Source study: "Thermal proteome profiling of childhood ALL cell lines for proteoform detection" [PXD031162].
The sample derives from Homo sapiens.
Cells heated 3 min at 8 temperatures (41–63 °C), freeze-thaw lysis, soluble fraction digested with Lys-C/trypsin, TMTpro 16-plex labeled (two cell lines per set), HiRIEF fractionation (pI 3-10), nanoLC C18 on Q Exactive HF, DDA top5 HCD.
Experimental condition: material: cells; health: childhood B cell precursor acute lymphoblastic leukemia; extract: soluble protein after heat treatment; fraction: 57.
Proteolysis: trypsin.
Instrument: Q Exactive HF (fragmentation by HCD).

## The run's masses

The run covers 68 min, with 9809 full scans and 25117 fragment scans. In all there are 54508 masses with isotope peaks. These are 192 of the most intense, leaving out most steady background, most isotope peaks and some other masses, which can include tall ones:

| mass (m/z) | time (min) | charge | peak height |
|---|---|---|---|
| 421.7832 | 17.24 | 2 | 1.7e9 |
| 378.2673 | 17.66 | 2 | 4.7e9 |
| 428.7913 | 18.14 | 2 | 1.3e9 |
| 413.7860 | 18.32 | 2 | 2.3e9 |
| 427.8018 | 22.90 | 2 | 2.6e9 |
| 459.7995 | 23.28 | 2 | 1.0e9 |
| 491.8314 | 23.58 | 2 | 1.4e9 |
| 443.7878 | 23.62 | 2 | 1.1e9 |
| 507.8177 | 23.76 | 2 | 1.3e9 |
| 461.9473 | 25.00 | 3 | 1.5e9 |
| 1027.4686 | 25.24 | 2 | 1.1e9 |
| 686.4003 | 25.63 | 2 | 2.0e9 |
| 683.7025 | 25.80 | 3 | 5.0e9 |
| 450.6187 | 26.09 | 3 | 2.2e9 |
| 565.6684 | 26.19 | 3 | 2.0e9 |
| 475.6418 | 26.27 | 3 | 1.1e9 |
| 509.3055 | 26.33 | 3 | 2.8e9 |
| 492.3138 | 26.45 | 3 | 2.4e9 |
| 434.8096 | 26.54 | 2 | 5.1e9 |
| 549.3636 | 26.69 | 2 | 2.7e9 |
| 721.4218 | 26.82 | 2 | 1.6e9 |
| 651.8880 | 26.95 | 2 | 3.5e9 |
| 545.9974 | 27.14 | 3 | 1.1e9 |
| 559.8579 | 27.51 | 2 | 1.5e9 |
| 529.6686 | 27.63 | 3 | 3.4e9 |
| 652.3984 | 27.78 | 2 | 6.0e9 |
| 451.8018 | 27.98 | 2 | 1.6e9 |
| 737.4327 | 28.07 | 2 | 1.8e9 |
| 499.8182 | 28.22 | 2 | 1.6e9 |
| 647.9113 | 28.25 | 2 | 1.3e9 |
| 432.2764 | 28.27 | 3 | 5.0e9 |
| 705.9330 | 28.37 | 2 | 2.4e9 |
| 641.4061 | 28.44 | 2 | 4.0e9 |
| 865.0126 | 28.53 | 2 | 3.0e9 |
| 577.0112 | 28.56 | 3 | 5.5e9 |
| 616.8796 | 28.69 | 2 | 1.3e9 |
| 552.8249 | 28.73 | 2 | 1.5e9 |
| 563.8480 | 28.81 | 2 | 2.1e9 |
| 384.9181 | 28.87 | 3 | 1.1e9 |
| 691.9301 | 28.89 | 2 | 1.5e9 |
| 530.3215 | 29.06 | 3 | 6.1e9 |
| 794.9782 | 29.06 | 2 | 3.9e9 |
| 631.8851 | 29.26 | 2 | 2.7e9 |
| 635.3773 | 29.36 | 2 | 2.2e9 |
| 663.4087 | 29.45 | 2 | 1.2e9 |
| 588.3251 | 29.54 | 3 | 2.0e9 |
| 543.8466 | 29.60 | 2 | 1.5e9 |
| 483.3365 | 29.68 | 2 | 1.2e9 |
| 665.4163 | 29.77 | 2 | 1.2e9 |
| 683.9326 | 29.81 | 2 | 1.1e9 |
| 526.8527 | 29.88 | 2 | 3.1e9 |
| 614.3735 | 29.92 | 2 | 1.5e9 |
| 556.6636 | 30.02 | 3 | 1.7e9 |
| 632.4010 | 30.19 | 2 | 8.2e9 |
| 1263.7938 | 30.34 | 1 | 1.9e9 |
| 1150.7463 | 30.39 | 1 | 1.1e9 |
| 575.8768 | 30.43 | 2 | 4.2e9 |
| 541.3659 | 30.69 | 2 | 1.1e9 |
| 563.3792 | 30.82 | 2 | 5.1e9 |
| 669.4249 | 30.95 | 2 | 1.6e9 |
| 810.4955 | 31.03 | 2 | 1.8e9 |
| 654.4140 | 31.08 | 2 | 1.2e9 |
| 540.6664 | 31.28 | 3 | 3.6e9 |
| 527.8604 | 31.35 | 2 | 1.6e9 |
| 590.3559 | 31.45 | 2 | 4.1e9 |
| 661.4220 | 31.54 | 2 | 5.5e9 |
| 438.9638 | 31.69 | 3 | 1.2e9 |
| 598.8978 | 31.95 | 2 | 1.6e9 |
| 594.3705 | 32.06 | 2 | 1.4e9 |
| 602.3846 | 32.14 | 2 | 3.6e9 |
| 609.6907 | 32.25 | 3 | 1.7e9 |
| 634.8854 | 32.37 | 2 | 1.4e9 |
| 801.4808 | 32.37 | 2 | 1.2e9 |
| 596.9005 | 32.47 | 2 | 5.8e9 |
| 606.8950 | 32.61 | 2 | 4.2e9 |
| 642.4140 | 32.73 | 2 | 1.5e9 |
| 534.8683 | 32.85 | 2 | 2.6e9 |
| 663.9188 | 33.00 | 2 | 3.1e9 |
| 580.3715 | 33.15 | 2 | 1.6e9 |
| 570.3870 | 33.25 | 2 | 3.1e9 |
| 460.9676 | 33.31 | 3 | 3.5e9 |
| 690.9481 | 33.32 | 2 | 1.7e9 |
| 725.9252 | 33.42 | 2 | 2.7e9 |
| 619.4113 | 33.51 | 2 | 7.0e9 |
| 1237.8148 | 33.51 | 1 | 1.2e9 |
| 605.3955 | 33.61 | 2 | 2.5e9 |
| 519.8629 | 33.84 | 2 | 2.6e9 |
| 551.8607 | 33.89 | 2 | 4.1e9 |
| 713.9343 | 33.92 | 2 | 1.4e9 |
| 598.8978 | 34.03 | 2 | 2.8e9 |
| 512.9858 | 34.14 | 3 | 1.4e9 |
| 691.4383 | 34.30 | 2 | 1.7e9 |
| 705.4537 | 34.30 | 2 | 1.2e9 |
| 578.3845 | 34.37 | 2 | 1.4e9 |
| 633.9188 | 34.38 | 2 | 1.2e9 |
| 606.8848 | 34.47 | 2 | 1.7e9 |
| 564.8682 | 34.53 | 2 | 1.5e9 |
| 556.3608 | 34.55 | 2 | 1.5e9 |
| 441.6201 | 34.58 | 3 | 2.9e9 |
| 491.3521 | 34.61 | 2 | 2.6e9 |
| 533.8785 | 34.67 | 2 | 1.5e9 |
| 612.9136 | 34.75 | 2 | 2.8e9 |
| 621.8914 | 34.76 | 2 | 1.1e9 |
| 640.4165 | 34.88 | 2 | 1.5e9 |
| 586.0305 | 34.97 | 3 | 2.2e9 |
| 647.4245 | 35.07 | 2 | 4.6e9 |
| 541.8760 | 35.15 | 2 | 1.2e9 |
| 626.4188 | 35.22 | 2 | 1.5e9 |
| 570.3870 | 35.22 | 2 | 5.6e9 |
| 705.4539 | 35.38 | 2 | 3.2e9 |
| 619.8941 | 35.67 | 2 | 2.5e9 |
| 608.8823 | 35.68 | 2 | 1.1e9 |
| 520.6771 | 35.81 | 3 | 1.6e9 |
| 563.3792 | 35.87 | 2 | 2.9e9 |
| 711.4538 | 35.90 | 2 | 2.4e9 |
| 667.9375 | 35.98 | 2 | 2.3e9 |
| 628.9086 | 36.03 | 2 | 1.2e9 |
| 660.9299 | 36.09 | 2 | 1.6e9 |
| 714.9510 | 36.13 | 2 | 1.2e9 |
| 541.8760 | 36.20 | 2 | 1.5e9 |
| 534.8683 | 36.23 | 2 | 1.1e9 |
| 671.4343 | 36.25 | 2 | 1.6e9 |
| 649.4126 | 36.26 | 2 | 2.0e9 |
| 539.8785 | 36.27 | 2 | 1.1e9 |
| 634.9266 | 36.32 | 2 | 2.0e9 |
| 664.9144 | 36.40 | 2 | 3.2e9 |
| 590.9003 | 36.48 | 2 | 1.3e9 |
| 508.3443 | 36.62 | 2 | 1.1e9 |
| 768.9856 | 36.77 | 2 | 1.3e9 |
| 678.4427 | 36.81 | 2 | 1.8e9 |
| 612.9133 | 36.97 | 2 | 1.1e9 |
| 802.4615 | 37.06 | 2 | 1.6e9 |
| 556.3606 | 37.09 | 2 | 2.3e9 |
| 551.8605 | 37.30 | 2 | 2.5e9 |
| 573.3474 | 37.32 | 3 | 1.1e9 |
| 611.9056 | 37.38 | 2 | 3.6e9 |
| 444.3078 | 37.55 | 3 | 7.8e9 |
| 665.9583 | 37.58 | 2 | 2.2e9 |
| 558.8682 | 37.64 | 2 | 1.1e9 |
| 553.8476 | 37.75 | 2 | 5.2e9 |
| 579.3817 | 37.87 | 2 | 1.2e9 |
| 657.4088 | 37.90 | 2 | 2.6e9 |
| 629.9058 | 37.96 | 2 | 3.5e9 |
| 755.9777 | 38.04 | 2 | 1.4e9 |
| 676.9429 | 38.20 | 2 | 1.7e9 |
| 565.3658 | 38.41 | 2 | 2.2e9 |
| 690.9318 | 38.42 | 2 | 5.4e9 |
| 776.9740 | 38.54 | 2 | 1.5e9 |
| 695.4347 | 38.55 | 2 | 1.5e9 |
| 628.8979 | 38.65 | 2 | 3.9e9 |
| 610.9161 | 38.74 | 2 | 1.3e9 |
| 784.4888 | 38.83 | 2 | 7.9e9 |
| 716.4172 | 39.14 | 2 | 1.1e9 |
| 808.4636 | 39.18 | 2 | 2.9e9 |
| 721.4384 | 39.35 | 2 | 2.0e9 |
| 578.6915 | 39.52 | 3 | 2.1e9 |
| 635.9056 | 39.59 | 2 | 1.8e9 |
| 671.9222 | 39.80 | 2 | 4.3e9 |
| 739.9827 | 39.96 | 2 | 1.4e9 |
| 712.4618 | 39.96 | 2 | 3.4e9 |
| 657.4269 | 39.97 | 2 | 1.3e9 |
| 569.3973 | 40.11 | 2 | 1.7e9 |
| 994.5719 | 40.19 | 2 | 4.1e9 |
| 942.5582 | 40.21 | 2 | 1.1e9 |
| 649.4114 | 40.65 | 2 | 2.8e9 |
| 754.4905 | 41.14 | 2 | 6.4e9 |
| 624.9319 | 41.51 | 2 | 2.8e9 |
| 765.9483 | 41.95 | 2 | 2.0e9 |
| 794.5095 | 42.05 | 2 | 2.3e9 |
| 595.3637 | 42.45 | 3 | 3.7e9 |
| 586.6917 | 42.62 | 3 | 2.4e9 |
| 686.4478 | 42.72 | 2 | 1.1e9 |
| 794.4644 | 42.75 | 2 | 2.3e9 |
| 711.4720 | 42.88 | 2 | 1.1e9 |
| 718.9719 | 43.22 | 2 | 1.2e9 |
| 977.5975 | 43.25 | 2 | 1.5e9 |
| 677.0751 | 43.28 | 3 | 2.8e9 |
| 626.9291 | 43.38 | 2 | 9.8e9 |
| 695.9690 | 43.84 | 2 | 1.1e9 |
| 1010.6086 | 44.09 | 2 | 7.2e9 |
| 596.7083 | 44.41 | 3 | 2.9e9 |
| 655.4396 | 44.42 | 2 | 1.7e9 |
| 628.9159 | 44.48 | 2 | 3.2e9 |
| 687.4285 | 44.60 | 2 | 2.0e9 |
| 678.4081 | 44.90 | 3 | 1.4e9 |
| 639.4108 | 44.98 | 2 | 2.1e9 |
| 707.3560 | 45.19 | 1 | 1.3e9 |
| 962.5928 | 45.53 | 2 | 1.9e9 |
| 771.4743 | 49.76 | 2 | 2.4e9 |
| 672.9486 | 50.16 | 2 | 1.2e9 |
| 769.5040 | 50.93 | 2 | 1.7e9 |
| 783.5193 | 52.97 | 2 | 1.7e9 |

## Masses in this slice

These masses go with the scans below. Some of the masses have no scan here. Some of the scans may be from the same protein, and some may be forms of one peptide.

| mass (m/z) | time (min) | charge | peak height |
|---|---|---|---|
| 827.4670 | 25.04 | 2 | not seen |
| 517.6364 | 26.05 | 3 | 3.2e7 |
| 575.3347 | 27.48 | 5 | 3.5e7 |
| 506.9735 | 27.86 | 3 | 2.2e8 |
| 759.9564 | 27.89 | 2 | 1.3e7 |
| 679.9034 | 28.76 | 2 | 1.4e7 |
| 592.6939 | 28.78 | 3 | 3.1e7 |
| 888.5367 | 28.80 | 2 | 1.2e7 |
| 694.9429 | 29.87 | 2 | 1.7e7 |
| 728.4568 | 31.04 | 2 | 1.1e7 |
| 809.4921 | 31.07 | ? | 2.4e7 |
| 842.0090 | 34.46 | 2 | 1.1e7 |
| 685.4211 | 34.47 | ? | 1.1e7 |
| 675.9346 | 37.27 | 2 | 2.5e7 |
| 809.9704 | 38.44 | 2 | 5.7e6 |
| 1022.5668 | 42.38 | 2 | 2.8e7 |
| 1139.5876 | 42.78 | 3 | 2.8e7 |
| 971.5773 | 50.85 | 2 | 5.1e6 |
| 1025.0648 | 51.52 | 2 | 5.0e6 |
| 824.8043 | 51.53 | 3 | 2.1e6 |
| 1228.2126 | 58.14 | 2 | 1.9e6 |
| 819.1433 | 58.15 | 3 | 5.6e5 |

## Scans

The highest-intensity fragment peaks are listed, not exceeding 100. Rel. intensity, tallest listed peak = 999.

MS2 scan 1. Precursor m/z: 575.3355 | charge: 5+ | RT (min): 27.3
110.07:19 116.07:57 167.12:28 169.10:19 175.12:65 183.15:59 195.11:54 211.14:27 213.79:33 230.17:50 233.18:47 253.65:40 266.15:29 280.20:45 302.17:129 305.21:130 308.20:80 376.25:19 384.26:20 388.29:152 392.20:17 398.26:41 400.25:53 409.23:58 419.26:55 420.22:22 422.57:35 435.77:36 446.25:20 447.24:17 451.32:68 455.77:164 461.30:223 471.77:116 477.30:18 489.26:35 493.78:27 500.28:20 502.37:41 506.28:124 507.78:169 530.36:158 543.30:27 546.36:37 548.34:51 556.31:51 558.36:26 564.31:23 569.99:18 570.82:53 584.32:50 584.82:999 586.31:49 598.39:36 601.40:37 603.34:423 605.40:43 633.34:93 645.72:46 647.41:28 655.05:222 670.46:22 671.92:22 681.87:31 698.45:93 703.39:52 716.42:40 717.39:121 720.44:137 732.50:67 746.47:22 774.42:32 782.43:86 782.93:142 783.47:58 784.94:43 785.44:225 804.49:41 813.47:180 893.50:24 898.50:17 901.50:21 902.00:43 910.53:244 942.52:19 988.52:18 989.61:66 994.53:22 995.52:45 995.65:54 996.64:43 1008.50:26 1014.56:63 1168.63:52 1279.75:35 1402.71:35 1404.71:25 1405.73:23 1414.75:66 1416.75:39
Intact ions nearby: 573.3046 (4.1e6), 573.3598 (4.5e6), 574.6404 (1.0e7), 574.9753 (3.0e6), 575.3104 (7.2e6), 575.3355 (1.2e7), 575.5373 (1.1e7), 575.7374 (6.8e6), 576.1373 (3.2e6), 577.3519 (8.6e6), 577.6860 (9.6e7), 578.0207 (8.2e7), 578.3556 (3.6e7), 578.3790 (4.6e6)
Putative peptide: (tmtpro)-RPPETEPGPPAPK(tmtpro)PPLPPPHR
Confidence: 99%
Lower-ranked matches: none found
Protein: Protein PRRC2A (PRRC2A, P48634)
Assignments: 110.07 Imm-H, 167.12 int(PP-CO), 169.10 int(PA), 175.12 y1, 183.15 int(PL-CO), 195.11 int(PP), 211.14 int(PL), 253.65 y4²⁺, 266.15 int(PPA), 302.17 y5²⁺, 305.21 cleaved tag, 308.20 int(PPL), 392.20 y3-NH3, 409.23 y3, 420.22 int(PGPPA), 455.77 y8²⁺, 489.26 y4-NH3, 502.37 int(PK(tmtpro)-CO), 506.28 y4, 507.78 b6²⁺, 530.36 int(PK(tmtpro)), 556.31 b7²⁺, 584.82 b8²⁺, 586.31 y5-NH3, 601.40 int(APK(tmtpro)), 603.34 y5, 633.34 b9²⁺, 655.05 b13³⁺, 671.92 y9²⁺, 681.87 b10²⁺, 698.45 int(PAPK(tmtpro)), 716.42 y6, 717.39 b11²⁺, 720.44 y10²⁺, 804.49 y12²⁺, 813.47 y7, 893.50 y8-NH3, 910.53 y8, 1014.56 b6, 1168.63 b8, 1416.75 b11-NH3

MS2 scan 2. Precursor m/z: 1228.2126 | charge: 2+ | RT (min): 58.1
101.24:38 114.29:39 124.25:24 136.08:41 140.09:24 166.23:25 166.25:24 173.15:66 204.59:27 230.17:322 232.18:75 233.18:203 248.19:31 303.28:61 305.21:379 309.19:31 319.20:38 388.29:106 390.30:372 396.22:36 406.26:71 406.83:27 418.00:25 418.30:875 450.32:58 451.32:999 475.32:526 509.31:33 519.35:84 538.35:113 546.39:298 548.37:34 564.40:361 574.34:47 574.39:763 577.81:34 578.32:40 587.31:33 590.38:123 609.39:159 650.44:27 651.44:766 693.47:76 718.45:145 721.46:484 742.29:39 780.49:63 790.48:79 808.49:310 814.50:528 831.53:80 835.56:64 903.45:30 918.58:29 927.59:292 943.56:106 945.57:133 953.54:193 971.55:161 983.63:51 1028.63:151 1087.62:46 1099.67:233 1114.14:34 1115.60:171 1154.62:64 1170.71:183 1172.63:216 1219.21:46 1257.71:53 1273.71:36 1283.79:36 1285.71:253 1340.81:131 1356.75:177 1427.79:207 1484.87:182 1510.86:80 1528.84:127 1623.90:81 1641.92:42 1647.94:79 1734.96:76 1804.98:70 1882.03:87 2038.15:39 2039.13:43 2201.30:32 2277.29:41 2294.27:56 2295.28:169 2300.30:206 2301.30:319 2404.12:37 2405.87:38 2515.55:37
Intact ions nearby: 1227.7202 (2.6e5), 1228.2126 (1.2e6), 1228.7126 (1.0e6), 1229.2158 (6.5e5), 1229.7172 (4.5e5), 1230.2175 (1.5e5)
Putative peptide: (tmtpro)-IGVFSYGSGLAATLYSLK(tmtpro)
Confidence: 99%
Lower-ranked matches: none found
Protein: Hydroxymethylglutaryl-CoA synthase, cytoplasmic (HMGCS1, Q01581)
Assignments: 136.08 Imm-Y, 305.21 cleaved tag, 390.30 a1, 418.30 b1, 451.32 y1, 475.32 b2, 546.39 a3, 564.40 y2, 574.39 b3, 651.44 y3, 693.47 a4, 721.46 b4, 780.49 a5, 790.48 b5-H2O, 808.49 b5, 814.50 y4, 927.59 y5, 943.56 a6, 953.54 b6-H2O, 971.55 b6, 1028.63 y6, 1087.62 a8, 1099.67 y7, 1115.60 b8, 1154.62 b9-H2O, 1170.71 y8, 1172.63 b9, 1219.21 prec-H2O²⁺, 1257.71 a10, 1283.79 y9, 1285.71 b10, 1340.81 y10, 1356.75 b11, 1427.79 b12, 1484.87 y12, 1528.84 b13, 1623.90 b14-H2O, 1641.92 b14, 1647.94 y13, 1734.96 y14, 1804.98 b15, 1882.03 y15

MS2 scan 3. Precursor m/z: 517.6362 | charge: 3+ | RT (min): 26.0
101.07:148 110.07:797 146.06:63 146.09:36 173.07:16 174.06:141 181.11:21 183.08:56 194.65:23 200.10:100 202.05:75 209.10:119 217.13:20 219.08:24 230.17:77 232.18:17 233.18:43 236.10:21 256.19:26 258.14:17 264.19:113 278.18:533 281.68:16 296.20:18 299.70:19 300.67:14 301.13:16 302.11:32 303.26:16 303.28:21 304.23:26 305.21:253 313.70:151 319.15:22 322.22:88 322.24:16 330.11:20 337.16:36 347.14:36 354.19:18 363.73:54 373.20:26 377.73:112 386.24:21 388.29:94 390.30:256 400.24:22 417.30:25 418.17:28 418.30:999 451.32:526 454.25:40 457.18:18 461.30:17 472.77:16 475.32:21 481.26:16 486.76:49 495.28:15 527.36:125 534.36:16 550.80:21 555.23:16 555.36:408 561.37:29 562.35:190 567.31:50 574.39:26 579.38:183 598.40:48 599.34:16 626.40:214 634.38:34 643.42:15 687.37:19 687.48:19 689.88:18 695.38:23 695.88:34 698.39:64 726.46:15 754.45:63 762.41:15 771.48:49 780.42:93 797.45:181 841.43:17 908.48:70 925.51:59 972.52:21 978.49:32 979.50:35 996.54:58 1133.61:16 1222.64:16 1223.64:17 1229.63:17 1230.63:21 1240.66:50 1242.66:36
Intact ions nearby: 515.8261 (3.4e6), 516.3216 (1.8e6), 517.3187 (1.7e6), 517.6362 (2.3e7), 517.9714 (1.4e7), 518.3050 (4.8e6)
Putative peptide: (tmtpro)-IHAQW(diox)QK(tmtpro)
Confidence: 90%
Lower-ranked matches: none found
Protein: Hydroxymethylglutaryl-CoA synthase, cytoplasmic (HMGCS1, Q01581)
Assignments: 101.07 Imm-Q, 110.07 Imm-H, 181.11 int(HA-CO), 200.10 int(AQ), 209.10 int(HA), 278.18 b2²⁺, 281.68 y2-NH3²⁺, 305.21 cleaved tag, 313.70 b3²⁺, 337.16 int(HAQ), 347.14 int(QW(diox)), 377.73 b4²⁺, 390.30 a1, 418.17 int(AQW(diox)), 418.30 b1, 451.32 y1, 486.76 b5²⁺, 527.36 a2, 550.80 b6²⁺, 555.23 int(HAQW(diox)), 555.36 b2, 561.37 y2-H2O, 562.35 y2-NH3, 567.31 y6²⁺, 579.38 y2, 598.40 a3, 626.40 b3, 726.46 a4, 754.45 b4, 780.42 y3-NH3, 797.45 y3, 908.48 y4-NH3, 925.51 y4, 972.52 b5, 996.54 y5, 1133.61 y6

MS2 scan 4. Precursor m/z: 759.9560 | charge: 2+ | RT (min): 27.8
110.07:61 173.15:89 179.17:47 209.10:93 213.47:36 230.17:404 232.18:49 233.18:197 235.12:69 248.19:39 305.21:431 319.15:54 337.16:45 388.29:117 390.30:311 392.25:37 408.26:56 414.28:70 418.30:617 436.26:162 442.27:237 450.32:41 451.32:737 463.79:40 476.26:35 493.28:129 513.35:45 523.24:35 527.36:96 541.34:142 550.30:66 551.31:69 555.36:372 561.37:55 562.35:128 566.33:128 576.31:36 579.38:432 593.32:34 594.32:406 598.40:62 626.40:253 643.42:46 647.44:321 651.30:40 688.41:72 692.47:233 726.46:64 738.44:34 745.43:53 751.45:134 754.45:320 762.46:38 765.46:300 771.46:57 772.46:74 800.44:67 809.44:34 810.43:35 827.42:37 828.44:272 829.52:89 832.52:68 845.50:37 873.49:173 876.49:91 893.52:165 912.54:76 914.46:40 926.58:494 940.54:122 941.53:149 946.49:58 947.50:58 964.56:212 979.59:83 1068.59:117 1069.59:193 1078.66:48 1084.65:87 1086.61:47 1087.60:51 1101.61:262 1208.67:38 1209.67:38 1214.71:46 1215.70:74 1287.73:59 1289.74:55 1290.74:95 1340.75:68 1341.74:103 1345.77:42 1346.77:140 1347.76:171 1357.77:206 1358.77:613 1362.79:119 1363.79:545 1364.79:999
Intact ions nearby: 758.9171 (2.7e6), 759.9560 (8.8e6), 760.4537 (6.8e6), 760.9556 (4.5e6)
Relative to scan 3, this peptide measures about 31.99 Da lighter. The peaks in common include scan 3's b1, b2, b3, b4, y1 and y2. Moved by the same mass: scan 3's b5 to 940.54, y3 to 765.46, y4 to 893.52, y5 to 964.56, y6 to 1101.61.
Putative peptide: (tmtpro)-IHAQWQK(tmtpro)
Confidence: 99%
Lower-ranked matches: none found
Protein: Hydroxymethylglutaryl-CoA synthase, cytoplasmic (HMGCS1, Q01581)
Assignments: 110.07 Imm-H, 305.21 cleaved tag, 337.16 int(HAQ), 390.30 a1, 418.30 b1, 451.32 y1, 523.24 int(HAQW), 527.36 a2, 551.31 y6²⁺, 555.36 b2, 561.37 y2-H2O, 562.35 y2-NH3, 579.38 y2, 598.40 a3, 626.40 b3, 726.46 a4, 751.45 prec-NH3²⁺, 754.45 b4, 765.46 y3, 876.49 y4-NH3, 893.52 y4, 912.54 a5, 940.54 b5, 964.56 y5, 1068.59 b6, 1101.61 y6
Probably mixed in: (tmtpro)-MGTPHLQK(tmtpro) (2+, m/z 760.45): 493.28 b2, 594.32 b3, 692.47 y3, 828.44 b5, 829.52 y4, 926.58 y5, 1084.65 y7

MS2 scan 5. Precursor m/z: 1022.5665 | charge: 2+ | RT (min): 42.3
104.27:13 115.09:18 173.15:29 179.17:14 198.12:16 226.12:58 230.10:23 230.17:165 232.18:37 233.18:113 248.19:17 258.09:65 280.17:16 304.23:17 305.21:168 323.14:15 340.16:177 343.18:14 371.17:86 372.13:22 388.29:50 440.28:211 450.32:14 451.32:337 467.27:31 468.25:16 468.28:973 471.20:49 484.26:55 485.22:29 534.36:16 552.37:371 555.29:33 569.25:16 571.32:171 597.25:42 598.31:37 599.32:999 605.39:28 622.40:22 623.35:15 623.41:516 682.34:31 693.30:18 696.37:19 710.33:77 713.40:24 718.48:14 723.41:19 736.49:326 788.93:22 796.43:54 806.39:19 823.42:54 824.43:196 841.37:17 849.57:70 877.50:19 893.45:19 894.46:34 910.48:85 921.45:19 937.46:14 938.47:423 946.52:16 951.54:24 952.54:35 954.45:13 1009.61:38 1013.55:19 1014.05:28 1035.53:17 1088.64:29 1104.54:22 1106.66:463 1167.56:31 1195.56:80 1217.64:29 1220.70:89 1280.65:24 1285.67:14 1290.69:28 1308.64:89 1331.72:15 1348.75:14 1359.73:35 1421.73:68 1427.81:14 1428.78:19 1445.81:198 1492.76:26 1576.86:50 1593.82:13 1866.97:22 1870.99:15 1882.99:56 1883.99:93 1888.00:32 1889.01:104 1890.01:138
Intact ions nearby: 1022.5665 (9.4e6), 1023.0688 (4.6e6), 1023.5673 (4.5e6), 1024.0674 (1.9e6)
Putative peptide: (tmtpro)-YMPQNPC(cam)IIATK(tmtpro)
Confidence: 99%
Lower-ranked matches: none found
Protein: Histone-binding protein RBBP4 (RBBP4, Q09028)
Assignments: 198.12 int(PQ-CO), 226.12 int(PQ), 230.10 int(PC(cam)-CO), 258.09 int(PC(cam)), 305.21 cleaved tag, 340.16 int(PQN), 371.17 int(PC(cam)I), 372.13 int(NPC(cam)), 440.28 a1, 451.32 y1, 468.28 b1, 471.20 int(MPQN), 484.26 int(PC(cam)II), 485.22 int(NPC(cam)I), 534.36 y2-H2O, 552.37 y2, 555.29 int(PC(cam)IIA), 571.32 a2, 597.25 int(PQNPC(cam)), 599.32 b2, 605.39 y3-H2O, 623.41 y3, 696.37 b3, 710.33 int(PQNPC(cam)I), 718.48 y4-H2O, 723.41 y10²⁺, 736.49 y4, 788.93 y11²⁺, 796.43 a4, 824.43 b4, 849.57 y5, 910.48 a5, 921.45 b5-NH3, 938.47 b5, 1009.61 y6, 1013.55 prec-H2O²⁺, 1014.05 prec-NH3²⁺, 1035.53 b6, 1088.64 y7-H2O, 1106.66 y7, 1167.56 a7, 1195.56 b7, 1220.70 y8, 1280.65 a8, 1308.64 b8, 1331.72 y9-NH3, 1348.75 y9, 1421.73 b9, 1427.81 y10-H2O, 1428.78 y10-NH3, 1445.81 y10, 1492.76 b10, 1576.86 y11, 1593.82 b11

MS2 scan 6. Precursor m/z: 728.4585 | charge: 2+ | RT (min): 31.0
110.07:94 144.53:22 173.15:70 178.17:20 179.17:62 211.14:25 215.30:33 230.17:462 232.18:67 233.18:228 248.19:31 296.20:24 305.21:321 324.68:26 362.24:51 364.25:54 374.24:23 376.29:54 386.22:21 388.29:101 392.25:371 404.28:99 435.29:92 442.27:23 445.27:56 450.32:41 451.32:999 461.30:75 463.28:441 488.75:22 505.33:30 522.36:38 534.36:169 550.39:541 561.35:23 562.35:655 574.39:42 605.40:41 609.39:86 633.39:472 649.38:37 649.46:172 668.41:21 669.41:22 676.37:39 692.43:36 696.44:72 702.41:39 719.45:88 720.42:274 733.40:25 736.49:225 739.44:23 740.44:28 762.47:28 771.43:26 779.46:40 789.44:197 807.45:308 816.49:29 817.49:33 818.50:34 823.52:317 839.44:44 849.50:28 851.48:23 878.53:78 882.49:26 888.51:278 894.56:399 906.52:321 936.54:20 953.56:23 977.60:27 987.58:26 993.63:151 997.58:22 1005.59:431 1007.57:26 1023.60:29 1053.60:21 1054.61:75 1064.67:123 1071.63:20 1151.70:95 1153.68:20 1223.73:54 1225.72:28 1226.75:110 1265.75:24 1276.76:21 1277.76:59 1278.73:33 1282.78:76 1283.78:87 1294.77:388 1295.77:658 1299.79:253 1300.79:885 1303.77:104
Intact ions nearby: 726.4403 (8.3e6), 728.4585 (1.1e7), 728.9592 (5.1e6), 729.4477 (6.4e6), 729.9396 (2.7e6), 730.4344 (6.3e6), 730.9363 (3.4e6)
Putative peptide: (tmtpro)-SAVASSVVK(tmtpro)
Confidence: 99%
Lower-ranked matches: none found
Protein: Histone deacetylase 7 (HDAC7, Q8WUI4)
Assignments: 305.21 cleaved tag, 364.25 a1, 392.25 b1, 435.29 a2, 445.27 b2-H2O, 451.32 y1, 463.28 b2, 534.36 a3, 550.39 y2, 562.35 b3, 605.40 a4, 633.39 b4, 649.46 y3, 692.43 a5, 702.41 b5-H2O, 719.45 prec-H2O²⁺, 720.42 b5, 736.49 y4, 779.46 a6, 789.44 b6-H2O, 807.45 b6, 823.52 y5, 878.53 a7, 888.51 b7-H2O, 894.56 y6, 906.52 b7, 977.60 a8, 987.58 b8-H2O, 993.63 y7, 1005.59 b8, 1064.67 y8
Probably mixed in: (tmtpro)-VTGSLSSAK(tmtpro) (2+, m/z 729.45): 505.33 b2, 522.36 y2, 609.39 y3, 649.38 b4, 762.47 b5, 849.50 b6, 936.54 b7, 953.56 y7, 1007.57 b8, 1054.61 y8

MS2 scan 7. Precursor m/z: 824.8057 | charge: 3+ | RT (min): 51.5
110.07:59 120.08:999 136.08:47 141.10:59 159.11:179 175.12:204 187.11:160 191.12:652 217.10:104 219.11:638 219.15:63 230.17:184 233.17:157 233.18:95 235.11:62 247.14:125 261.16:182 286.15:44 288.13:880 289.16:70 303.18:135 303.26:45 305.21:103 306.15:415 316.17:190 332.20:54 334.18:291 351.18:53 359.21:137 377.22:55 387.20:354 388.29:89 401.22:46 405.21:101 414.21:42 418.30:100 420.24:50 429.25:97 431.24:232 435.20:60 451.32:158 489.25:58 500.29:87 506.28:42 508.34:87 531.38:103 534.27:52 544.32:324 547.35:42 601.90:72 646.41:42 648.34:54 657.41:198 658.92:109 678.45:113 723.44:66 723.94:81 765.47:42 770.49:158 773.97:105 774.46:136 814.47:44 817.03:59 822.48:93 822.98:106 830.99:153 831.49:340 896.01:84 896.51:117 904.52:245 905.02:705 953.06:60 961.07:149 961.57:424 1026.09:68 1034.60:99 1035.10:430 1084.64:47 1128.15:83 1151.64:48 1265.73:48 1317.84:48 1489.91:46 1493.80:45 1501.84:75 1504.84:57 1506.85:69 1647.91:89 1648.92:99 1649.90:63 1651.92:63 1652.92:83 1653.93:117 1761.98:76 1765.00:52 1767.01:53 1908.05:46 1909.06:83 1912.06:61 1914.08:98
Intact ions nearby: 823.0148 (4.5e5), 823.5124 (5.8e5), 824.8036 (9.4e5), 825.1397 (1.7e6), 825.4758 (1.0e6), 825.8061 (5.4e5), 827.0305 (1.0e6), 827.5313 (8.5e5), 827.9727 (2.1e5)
Putative peptide: AFSVFLFNTENK(tmtpro)LLLQQR
Confidence: 99%
Lower-ranked matches: none found
Protein: Isopentenyl-diphosphate Delta-isomerase 1 (IDI1, Q13907)
Assignments: 120.08 Imm-F, 159.11 int(SV-CO), 175.12 y1, 187.11 int(SV), 191.12 a2, 217.10 int(FS-H2O), 219.11 b2, 219.15 int(VF-CO), 233.17 int(FL-CO), 235.11 int(FS), 247.14 int(VF), 261.16 int(FL), 286.15 y2-NH3, 288.13 b3-H2O, 303.18 y2, 305.21 cleaved tag, 306.15 b3, 316.17 int(FSV-H2O), 334.18 int(FSV), 377.22 a4, 387.20 b4-H2O, 405.21 b4, 414.21 y3-NH3, 431.24 y3, 534.27 b5-H2O, 544.32 y4, 547.35 int(NK(tmtpro)), 601.90 y7²⁺, 657.41 y5, 658.92 y8²⁺, 723.44 y9²⁺, 723.94 y9²⁺ 13C, 770.49 y6, 773.97 y10²⁺, 774.46 y10²⁺ 13C, 822.48 y11-NH3²⁺, 822.98 y11-NH3²⁺ 13C, 830.99 y11²⁺, 896.01 y12-NH3²⁺, 896.51 y12-NH3²⁺ 13C, 904.52 y12²⁺, 961.07 y13²⁺, 1026.09 y14-NH3²⁺, 1034.60 y14²⁺, 1912.06 b14-NH3

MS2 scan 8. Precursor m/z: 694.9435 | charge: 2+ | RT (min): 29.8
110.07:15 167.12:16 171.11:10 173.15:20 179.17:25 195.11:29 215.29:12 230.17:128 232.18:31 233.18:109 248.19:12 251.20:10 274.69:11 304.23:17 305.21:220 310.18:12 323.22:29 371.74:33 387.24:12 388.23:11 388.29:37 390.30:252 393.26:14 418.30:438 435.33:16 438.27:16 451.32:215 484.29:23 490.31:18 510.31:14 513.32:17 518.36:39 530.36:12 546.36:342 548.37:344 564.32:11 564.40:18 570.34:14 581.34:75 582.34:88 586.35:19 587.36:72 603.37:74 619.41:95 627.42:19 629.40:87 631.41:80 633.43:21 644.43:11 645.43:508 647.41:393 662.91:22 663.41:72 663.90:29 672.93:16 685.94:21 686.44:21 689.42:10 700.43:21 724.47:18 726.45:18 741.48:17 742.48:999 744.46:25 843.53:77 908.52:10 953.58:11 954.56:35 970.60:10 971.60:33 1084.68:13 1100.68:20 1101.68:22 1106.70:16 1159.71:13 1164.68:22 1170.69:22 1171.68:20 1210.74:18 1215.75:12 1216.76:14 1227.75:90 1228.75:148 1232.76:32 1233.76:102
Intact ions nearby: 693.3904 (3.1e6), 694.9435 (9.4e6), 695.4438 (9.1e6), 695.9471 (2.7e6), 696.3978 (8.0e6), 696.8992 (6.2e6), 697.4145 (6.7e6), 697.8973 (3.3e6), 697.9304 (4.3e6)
Putative peptide: (tmtpro)-IQTPPPK(tmtpro)
Confidence: 99%
Lower-ranked matches: none found
Protein: Protein PRRC2A (PRRC2A, P48634)
Assignments: 167.12 int(PP-CO), 195.11 int(PP), 305.21 cleaved tag, 371.74 y4²⁺, 390.30 a1, 418.30 b1, 451.32 y1, 518.36 a2, 530.36 y2-H2O, 546.36 b2, 548.37 y2, 619.41 a3, 627.42 y3-H2O, 629.40 b3-H2O, 645.43 y3, 647.41 b3, 685.94 prec-H2O²⁺, 686.44 prec-H2O²⁺ 13C, 724.47 y4-H2O, 726.45 b4-H2O, 742.48 y4, 744.46 b4, 843.53 y5, 953.58 y6-H2O, 954.56 y6-NH3

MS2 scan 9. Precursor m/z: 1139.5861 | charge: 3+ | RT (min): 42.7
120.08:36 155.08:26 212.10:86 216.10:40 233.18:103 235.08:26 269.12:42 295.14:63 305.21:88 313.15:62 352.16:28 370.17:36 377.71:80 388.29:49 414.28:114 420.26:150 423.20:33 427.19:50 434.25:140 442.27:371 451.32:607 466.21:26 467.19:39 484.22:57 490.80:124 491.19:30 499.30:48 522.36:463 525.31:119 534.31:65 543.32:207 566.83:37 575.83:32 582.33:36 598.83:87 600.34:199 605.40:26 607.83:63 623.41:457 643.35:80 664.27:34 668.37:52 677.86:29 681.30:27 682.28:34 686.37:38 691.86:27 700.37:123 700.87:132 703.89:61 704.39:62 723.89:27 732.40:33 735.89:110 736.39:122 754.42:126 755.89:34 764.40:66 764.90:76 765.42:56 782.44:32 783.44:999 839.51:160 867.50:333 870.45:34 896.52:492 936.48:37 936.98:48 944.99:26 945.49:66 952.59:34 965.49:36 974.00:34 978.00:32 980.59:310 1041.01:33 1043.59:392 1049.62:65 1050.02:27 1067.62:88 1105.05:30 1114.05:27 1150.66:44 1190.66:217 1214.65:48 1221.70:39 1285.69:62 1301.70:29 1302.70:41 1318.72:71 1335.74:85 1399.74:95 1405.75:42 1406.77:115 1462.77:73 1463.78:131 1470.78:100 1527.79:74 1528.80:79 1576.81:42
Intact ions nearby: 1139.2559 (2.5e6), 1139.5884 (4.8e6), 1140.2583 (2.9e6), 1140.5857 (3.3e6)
Putative peptide: (tmtpro)-HTGPGILSM(ox)ANAGPN(deam)TNGSQFFIC(cam)TAK(tmtpro)
Confidence: 60%
Lower-ranked matches: (tmtpro)-HTGPGILSM(ox)ANAGPNTNGSQFFIC(cam)TAK(tmtpro) with an M+1 precursor (confidence 30%); (tmtpro)-HTGPGILSM(ox)ANAGPNTN(deam)GSQFFIC(cam)TAK(tmtpro) (confidence 5%)
Protein: Peptidyl-prolyl cis-trans isomerase A (PPIA, P62937)
Assignments, taking the likeliest candidate: 120.08 Imm-F, 155.08 int(GP), 212.10 int(GPG), 216.10 int(TN), 235.08 int(SM(ox)), 295.14 int(FF), 305.21 cleaved tag, 313.15 int(TGPG), 377.71 b5²⁺, 414.28 a1, 423.20 int(QFF), 434.25 b6²⁺, 442.27 b1, 451.32 y1, 490.80 b7²⁺, 522.36 y2, 525.31 b2-H2O, 534.31 b8²⁺, 543.32 b2, 582.33 b3-H2O, 598.83 b9-H2O²⁺, 600.34 b3, 605.40 y3-H2O, 607.83 b9²⁺, 623.41 y3, 643.35 b10²⁺, 691.86 b11-NH3²⁺, 700.37 b11²⁺, 700.87 b11²⁺ 13C, 735.89 b12²⁺, 736.39 b12²⁺ 13C, 754.42 b5, 755.89 b13-NH3²⁺, 764.40 b13²⁺, 764.90 b13²⁺ 13C, 783.44 y4, 839.51 a6, 867.50 b6, 870.45 b15²⁺, 896.52 y5, 936.48 y14-H2O²⁺, 936.98 y14-H2O²⁺ 13C, 952.59 a7, 980.59 b7, 1041.01 b19-H2O²⁺, 1043.59 y6, 1049.62 b8-H2O, 1050.02 b19²⁺, 1067.62 b8, 1105.05 b20-H2O²⁺, 1114.05 b20²⁺, 1150.66 b9-CH4SO, 1190.66 y7, 1214.65 b9, 1285.69 b10, 1301.70 y8-NH3, 1302.70 y8-NH3 13C, 1318.72 y8, 1335.74 b11-CH4SO, 1399.74 b11, 1405.75 y9, 1406.77 b12-CH4SO, 1462.77 y10, 1470.78 b12, 1527.79 b13, 1528.80 b13 13C, 1576.81 y11

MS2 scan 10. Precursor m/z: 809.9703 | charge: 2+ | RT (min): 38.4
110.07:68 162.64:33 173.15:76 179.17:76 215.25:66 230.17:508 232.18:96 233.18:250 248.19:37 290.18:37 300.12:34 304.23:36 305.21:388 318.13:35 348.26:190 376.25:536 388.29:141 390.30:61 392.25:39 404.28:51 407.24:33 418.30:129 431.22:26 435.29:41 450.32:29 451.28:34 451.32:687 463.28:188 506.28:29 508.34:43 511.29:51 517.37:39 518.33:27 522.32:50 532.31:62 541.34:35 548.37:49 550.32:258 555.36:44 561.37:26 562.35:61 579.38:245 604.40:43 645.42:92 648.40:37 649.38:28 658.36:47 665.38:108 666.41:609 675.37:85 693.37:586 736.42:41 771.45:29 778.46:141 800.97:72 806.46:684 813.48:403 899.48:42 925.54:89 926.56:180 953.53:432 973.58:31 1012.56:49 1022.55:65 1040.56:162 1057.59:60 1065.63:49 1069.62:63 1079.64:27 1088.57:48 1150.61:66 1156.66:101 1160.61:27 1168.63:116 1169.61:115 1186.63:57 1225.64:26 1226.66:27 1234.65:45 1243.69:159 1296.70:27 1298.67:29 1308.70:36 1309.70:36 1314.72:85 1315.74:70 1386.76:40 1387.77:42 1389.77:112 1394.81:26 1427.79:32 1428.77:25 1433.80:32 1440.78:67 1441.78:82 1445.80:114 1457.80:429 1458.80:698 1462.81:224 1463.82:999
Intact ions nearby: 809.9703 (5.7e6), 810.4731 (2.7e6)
Putative peptide: (tmtpro)-ASSE(me)LFSQK(tmtpro)
Confidence: 90%
Lower-ranked matches: none found
Protein: Hydroxymethylglutaryl-CoA synthase, cytoplasmic (HMGCS1, Q01581)
Assignments: 300.12 int(SSE(me)-H2O), 305.21 cleaved tag, 318.13 int(SSE(me)), 348.26 a1, 376.25 b1, 431.22 int(SSE(me)L), 435.29 a2, 451.32 y1, 463.28 b2, 522.32 a3, 532.31 b3-H2O, 550.32 b3, 561.37 y2-H2O, 562.35 y2-NH3, 579.38 y2, 648.40 y3-H2O, 649.38 y3-NH3, 665.38 a4, 666.41 y3, 675.37 b4-H2O, 693.37 b4, 778.46 a5, 800.97 prec-H2O²⁺, 806.46 b5, 813.48 y4, 925.54 a6, 926.56 y5, 953.53 b6, 1012.56 a7, 1022.55 b7-H2O, 1040.56 b7, 1069.62 y6, 1150.61 b8-H2O, 1156.66 y7, 1168.63 b8, 1226.66 y8-NH3, 1243.69 y8

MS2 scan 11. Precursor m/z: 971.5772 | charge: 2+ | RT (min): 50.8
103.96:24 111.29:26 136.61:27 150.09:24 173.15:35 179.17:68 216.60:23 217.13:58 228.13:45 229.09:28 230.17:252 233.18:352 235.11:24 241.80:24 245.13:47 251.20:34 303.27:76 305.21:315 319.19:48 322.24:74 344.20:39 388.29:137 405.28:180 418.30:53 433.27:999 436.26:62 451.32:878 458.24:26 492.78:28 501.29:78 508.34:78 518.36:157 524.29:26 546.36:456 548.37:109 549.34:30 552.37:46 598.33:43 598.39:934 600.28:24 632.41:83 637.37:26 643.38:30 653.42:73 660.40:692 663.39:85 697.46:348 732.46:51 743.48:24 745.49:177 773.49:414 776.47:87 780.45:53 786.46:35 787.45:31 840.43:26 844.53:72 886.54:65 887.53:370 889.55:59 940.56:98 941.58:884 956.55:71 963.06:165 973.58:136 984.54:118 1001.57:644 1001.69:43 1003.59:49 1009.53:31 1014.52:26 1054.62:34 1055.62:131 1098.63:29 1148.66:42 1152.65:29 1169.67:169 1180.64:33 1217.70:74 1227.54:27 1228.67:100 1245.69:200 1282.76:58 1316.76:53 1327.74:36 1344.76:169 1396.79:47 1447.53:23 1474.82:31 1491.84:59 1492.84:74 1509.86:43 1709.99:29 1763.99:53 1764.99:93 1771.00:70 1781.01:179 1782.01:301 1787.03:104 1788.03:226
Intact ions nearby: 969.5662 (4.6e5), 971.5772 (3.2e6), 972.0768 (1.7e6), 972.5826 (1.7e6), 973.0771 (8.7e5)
Putative peptide: (tmtpro)-QININNPFVFK(tmtpro)
Confidence: 99%
Lower-ranked matches: none found
Protein: Cleavage and polyadenylation specificity factor subunit 3 (CPSF3, Q9UKF6)
Assignments: 217.13 int(PF-CO), 228.13 int(IN), 229.09 int(NN), 245.13 int(PF), 305.21 cleaved tag, 344.20 int(PFV), 405.28 a1, 433.27 b1, 451.32 y1, 458.24 int(NPFV), 518.36 a2, 546.36 b2, 598.39 y2, 632.41 a3, 643.38 b3-NH3, 660.40 b3, 697.46 y3, 745.49 a4, 773.49 b4, 844.53 y4, 887.53 b5, 941.58 y5, 963.06 prec-NH3²⁺, 973.58 a6, 984.54 b6-NH3, 1001.57 b6, 1055.62 y6, 1098.63 b7, 1152.65 y7-NH3, 1169.67 y7, 1217.70 a8, 1228.67 b8-NH3, 1245.69 b8, 1282.76 y8, 1316.76 a9, 1327.74 b9-NH3, 1344.76 b9, 1396.79 y9, 1491.84 b10, 1492.84 y10-NH3

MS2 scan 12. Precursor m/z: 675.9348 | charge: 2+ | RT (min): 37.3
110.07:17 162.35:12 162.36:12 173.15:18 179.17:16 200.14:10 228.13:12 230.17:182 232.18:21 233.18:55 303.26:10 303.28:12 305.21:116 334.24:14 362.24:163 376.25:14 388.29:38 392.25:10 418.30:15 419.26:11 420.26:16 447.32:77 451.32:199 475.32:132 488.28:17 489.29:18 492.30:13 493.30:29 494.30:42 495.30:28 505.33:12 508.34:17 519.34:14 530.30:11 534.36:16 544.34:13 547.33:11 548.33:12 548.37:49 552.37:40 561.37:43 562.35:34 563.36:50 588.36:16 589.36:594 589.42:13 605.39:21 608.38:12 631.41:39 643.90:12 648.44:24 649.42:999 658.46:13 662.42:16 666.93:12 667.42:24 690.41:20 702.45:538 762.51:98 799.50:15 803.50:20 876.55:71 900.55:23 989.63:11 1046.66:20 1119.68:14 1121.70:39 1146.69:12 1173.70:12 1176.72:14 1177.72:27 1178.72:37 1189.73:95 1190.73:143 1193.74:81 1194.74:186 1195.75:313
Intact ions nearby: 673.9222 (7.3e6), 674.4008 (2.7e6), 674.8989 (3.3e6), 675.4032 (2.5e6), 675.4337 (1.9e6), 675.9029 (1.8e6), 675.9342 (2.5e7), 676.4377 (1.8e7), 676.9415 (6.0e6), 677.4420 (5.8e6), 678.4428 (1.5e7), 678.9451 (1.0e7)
Putative peptide: (tmtpro)-GINIPTK(tmtpro)
Confidence: 99%
Lower-ranked matches: none found
Protein: Amidophosphoribosyltransferase (PPAT, Q06203)
Assignments: 200.14 int(IN-CO), 228.13 int(IN), 305.21 cleaved tag, 334.24 a1, 362.24 b1, 447.32 a2, 451.32 y1, 475.32 b2, 534.36 y2-H2O, 552.37 y2, 561.37 a3, 589.36 b3, 631.41 y3-H2O, 649.42 y3, 666.93 prec-H2O²⁺, 667.42 prec-NH3²⁺, 702.45 b4, 762.51 y4, 799.50 b5, 876.55 y5, 900.55 b6, 989.63 y6

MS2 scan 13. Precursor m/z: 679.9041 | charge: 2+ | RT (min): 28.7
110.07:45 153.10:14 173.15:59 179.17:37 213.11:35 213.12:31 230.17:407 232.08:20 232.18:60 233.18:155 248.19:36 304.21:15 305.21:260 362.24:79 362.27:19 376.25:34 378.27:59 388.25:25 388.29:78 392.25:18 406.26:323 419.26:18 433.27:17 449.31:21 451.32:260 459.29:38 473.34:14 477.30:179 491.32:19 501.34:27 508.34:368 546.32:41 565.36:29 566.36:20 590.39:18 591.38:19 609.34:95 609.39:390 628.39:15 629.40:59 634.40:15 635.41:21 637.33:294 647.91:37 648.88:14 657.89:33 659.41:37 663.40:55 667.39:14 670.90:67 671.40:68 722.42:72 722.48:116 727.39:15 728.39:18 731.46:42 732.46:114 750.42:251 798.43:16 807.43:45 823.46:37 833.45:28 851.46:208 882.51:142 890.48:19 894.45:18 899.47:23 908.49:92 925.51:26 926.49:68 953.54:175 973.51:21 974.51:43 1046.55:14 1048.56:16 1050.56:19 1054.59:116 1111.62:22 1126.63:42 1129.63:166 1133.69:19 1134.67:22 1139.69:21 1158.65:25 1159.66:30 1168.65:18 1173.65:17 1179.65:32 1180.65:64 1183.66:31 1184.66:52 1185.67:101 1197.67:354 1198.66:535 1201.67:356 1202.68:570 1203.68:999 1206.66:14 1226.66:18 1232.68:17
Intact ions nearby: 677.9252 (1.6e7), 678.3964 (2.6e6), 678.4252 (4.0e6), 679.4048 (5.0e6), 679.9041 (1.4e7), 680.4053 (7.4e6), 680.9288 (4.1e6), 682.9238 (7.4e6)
Putative peptide: (tmtpro)-TAC(cam)LTGK(tmtpro)
Confidence: 99%
Lower-ranked matches: none found
Protein: Amidophosphoribosyltransferase (PPAT, Q06203)
Assignments: 305.21 cleaved tag, 378.27 a1, 406.26 b1, 449.31 a2, 451.32 y1, 459.29 b2-H2O, 477.30 b2, 491.32 y2-NH3, 508.34 y2, 591.38 y3-H2O, 609.34 a3, 609.39 y3, 637.33 b3, 670.90 prec-H2O²⁺, 671.40 prec-H2O²⁺ 13C, 722.42 a4, 722.48 y4, 750.42 b4, 823.46 a5, 833.45 b5-H2O, 851.46 b5, 882.51 y5, 890.48 b6-H2O, 908.49 b6, 953.54 y6

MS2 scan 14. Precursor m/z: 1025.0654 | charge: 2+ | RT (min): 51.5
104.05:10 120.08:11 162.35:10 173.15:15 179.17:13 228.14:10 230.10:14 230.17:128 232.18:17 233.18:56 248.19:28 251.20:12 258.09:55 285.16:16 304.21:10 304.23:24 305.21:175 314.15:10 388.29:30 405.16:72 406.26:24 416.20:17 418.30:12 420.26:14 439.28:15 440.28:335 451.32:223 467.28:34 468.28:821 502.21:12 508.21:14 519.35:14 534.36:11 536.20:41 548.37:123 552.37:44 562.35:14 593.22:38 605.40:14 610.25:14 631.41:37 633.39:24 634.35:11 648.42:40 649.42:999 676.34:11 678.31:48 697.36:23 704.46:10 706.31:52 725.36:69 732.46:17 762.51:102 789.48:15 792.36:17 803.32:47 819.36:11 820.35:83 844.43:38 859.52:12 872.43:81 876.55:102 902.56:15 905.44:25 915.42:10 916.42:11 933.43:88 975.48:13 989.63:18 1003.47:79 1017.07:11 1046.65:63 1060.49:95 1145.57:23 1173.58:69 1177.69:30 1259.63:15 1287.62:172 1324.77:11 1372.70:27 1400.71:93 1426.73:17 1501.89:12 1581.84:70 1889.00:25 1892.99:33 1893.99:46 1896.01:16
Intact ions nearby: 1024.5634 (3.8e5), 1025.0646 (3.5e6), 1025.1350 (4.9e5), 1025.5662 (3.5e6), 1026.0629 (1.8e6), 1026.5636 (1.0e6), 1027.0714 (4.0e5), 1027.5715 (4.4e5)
Compared with scan 12, the neutral mass is about 698.26 Da heavier. The peaks in common include that scan's y1, y2, y3, y4, y5 and y6. Moved by the same mass: that scan's b1 to 1060.49 (b6 here), b2 to 1173.58 (b7 here), b3 to 1287.62 (b8 here), b4 to 1400.71 (b9 here).
Putative peptide: (tmtpro)-YPC(cam)FMGINIPTK(tmtpro)
Confidence: 99%
Lower-ranked matches: none found
Protein: Amidophosphoribosyltransferase (PPAT, Q06203)
Assignments: 104.05 Imm-M, 120.08 Imm-F, 228.14 int(IN), 230.10 int(PC(cam)-CO), 258.09 int(PC(cam)), 285.16 int(GIN), 305.21 cleaved tag, 405.16 int(PC(cam)F), 416.20 int(MGIN), 440.28 a1, 451.32 y1, 468.28 b1, 534.36 y2-H2O, 536.20 int(PC(cam)FM), 552.37 y2, 593.22 int(PC(cam)FMG), 631.41 y3-H2O, 649.42 y3, 697.36 a3, 706.31 int(PC(cam)FMGI), 725.36 b3, 762.51 y4, 844.43 a4, 859.52 y5-NH3, 872.43 b4, 876.55 y5, 975.48 a5, 989.63 y6, 1003.47 b5, 1046.65 y7, 1060.49 b6, 1173.58 b7, 1177.69 y8, 1259.63 a8, 1287.62 b8, 1324.77 y9, 1372.70 a9, 1400.71 b9, 1581.84 y11

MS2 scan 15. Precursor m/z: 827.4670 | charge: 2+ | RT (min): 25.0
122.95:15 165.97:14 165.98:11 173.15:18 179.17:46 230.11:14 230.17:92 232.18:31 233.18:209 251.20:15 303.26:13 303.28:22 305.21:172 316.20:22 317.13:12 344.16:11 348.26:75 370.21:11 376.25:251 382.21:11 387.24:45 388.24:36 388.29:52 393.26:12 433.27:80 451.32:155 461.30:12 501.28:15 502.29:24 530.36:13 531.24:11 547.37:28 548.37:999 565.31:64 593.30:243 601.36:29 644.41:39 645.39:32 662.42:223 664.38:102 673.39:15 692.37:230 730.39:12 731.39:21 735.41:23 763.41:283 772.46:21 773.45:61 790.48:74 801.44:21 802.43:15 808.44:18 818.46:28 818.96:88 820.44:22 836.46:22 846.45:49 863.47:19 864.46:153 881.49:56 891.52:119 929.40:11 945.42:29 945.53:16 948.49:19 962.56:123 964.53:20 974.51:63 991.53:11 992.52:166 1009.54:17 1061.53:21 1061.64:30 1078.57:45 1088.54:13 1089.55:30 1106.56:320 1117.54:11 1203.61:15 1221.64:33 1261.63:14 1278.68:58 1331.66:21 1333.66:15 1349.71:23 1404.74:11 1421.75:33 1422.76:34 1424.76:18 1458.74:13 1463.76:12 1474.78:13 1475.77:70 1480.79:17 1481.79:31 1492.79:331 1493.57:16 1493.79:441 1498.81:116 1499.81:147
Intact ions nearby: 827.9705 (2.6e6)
Putative peptide: (tmtpro)-AGC(cam)VATQNPK(tmtpro)
Confidence: 99%
Lower-ranked matches: none found
Protein: C-myc promoter-binding protein (DENND4A, Q7Z401)
Assignments: 230.11 int(TQ), 305.21 cleaved tag, 317.13 int(GC(cam)V), 344.16 int(TQN), 348.26 a1, 376.25 b1, 433.27 b2, 451.32 y1, 530.36 y2-H2O, 548.37 y2, 565.31 a3, 593.30 b3, 644.41 y3-H2O, 645.39 y3-NH3, 662.42 y3, 664.38 a4, 692.37 b4, 735.41 a5, 763.41 b5, 772.46 y4-H2O, 773.45 y4-NH3, 790.48 y4, 818.46 prec-H2O²⁺, 818.96 prec-NH3²⁺, 836.46 a6, 846.45 b6-H2O, 864.46 b6, 891.52 y5, 945.53 y6-NH3, 962.56 y6, 964.53 a7, 974.51 b7-H2O, 992.52 b7, 1078.57 a8, 1088.54 b8-H2O, 1106.56 b8, 1203.61 b9, 1278.68 y9

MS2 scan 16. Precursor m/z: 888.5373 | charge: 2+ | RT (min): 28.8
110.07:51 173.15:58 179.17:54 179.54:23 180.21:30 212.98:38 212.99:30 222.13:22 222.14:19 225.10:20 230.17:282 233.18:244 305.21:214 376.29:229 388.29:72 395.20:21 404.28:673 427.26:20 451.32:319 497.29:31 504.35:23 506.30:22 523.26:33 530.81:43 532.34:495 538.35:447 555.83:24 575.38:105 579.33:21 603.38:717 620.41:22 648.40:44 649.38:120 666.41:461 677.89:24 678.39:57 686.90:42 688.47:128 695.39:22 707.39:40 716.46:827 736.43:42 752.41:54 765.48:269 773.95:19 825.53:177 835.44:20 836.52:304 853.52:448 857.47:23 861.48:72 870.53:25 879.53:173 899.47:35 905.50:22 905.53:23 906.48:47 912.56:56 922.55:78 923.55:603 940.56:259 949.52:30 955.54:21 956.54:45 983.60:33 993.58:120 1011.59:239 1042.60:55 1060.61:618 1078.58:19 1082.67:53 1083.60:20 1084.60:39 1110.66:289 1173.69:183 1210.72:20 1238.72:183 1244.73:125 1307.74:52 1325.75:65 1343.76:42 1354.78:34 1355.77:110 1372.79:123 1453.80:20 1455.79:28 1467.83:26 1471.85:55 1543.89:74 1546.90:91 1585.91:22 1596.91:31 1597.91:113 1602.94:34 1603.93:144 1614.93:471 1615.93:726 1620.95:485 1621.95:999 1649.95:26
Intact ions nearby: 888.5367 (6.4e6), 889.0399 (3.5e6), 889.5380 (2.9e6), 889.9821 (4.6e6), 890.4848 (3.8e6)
Putative peptide: (tmtpro)-VQALHSAVQSK(tmtpro)
Confidence: 99%
Lower-ranked matches: none found
Protein: Calpain-7 (CAPN7, Q9Y6W3)
Assignments: 110.07 Imm-H, 225.10 int(HS), 305.21 cleaved tag, 376.29 a1, 395.20 int(HSAV), 404.28 b1, 427.26 b5²⁺, 451.32 y1, 497.29 b7-H2O²⁺, 504.35 a2, 506.30 b7²⁺, 530.81 y7²⁺, 532.34 b2, 538.35 y2, 555.83 b8²⁺, 575.38 a3, 603.38 b3, 648.40 y3-H2O, 649.38 y3-NH3, 666.41 y3, 677.89 y10-H2O²⁺, 678.39 y10-NH3²⁺, 686.90 y10²⁺, 688.47 a4, 716.46 b4, 765.48 y4, 825.53 a5, 836.52 y5, 853.52 b5, 879.53 prec-H2O²⁺, 905.53 y6-H2O, 912.56 a6, 922.55 b6-H2O, 923.55 y6, 940.56 b6, 993.58 b7-H2O, 1011.59 b7, 1042.60 y7-H2O, 1060.61 y7, 1082.67 a8, 1110.66 b8, 1173.69 y8, 1210.72 a9, 1238.72 b9, 1244.73 y9, 1307.74 b10-H2O, 1325.75 b10, 1354.78 y10-H2O, 1355.77 y10-NH3, 1372.79 y10

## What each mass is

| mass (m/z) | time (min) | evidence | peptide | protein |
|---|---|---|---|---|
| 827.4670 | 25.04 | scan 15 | (tmtpro)-AGC(cam)VATQNPK(tmtpro) | DENND4A |
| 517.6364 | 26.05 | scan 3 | (tmtpro)-IHAQW(diox)QK(tmtpro) | HMGCS1 |
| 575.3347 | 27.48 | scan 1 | (tmtpro)-RPPETEPGPPAPK(tmtpro)PPLPPPHR | PRRC2A |
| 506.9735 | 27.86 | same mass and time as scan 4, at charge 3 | (tmtpro)-IHAQWQK(tmtpro) | HMGCS1 |
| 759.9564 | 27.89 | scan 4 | (tmtpro)-IHAQWQK(tmtpro) | HMGCS1 |
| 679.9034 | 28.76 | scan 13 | (tmtpro)-TAC(cam)LTGK(tmtpro) | PPAT |
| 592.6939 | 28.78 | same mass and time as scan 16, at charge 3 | (tmtpro)-VQALHSAVQSK(tmtpro) | CAPN7 |
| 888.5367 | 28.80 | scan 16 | (tmtpro)-VQALHSAVQSK(tmtpro) | CAPN7 |
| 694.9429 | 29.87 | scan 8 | (tmtpro)-IQTPPPK(tmtpro) | PRRC2A |
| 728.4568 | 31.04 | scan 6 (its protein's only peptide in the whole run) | (tmtpro)-SAVASSVVK(tmtpro) | HDAC7 (rests on one peptide) |
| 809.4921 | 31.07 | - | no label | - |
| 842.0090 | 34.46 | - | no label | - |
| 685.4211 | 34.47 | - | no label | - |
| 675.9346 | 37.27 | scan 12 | (tmtpro)-GINIPTK(tmtpro) | PPAT |
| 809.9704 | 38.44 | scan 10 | (tmtpro)-ASSE(me)LFSQK(tmtpro) | HMGCS1 |
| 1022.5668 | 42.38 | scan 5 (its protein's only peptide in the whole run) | (tmtpro)-YMPQNPC(cam)IIATK(tmtpro) | RBBP4 (rests on one peptide) |
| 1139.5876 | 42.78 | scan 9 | (tmtpro)-HTGPGILSM(ox)ANAGPN(deam)TNGSQFFIC(cam)TAK(tmtpro) (modification uncertain) | PPIA |
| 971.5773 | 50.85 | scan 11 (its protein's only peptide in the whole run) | (tmtpro)-QININNPFVFK(tmtpro) | CPSF3 (rests on one peptide) |
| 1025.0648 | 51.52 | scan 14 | (tmtpro)-YPC(cam)FMGINIPTK(tmtpro) | PPAT |
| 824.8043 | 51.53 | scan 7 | AFSVFLFNTENK(tmtpro)LLLQQR | IDI1 |
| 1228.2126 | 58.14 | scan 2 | (tmtpro)-IGVFSYGSGLAATLYSLK(tmtpro) | HMGCS1 |
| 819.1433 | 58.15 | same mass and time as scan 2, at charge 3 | (tmtpro)-IGVFSYGSGLAATLYSLK(tmtpro) | HMGCS1 |

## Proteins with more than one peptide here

- Scans 1 and 8: 2 peptides of Protein PRRC2A (PRRC2A, P48634). These scans cover residues 397-417 and 876-882 of its 2157 residues.
- Scans 2, 3, 4 and 10: 3 peptides of Hydroxymethylglutaryl-CoA synthase, cytoplasmic (HMGCS1, Q01581). These scans cover residues 240-246, 322-330 and 370-387 of its 520 residues.
- Scans 12, 13 and 14: 3 peptides of Amidophosphoribosyltransferase (PPAT, Q06203). These scans cover residues 424-435 and 504-510 of its 517 residues.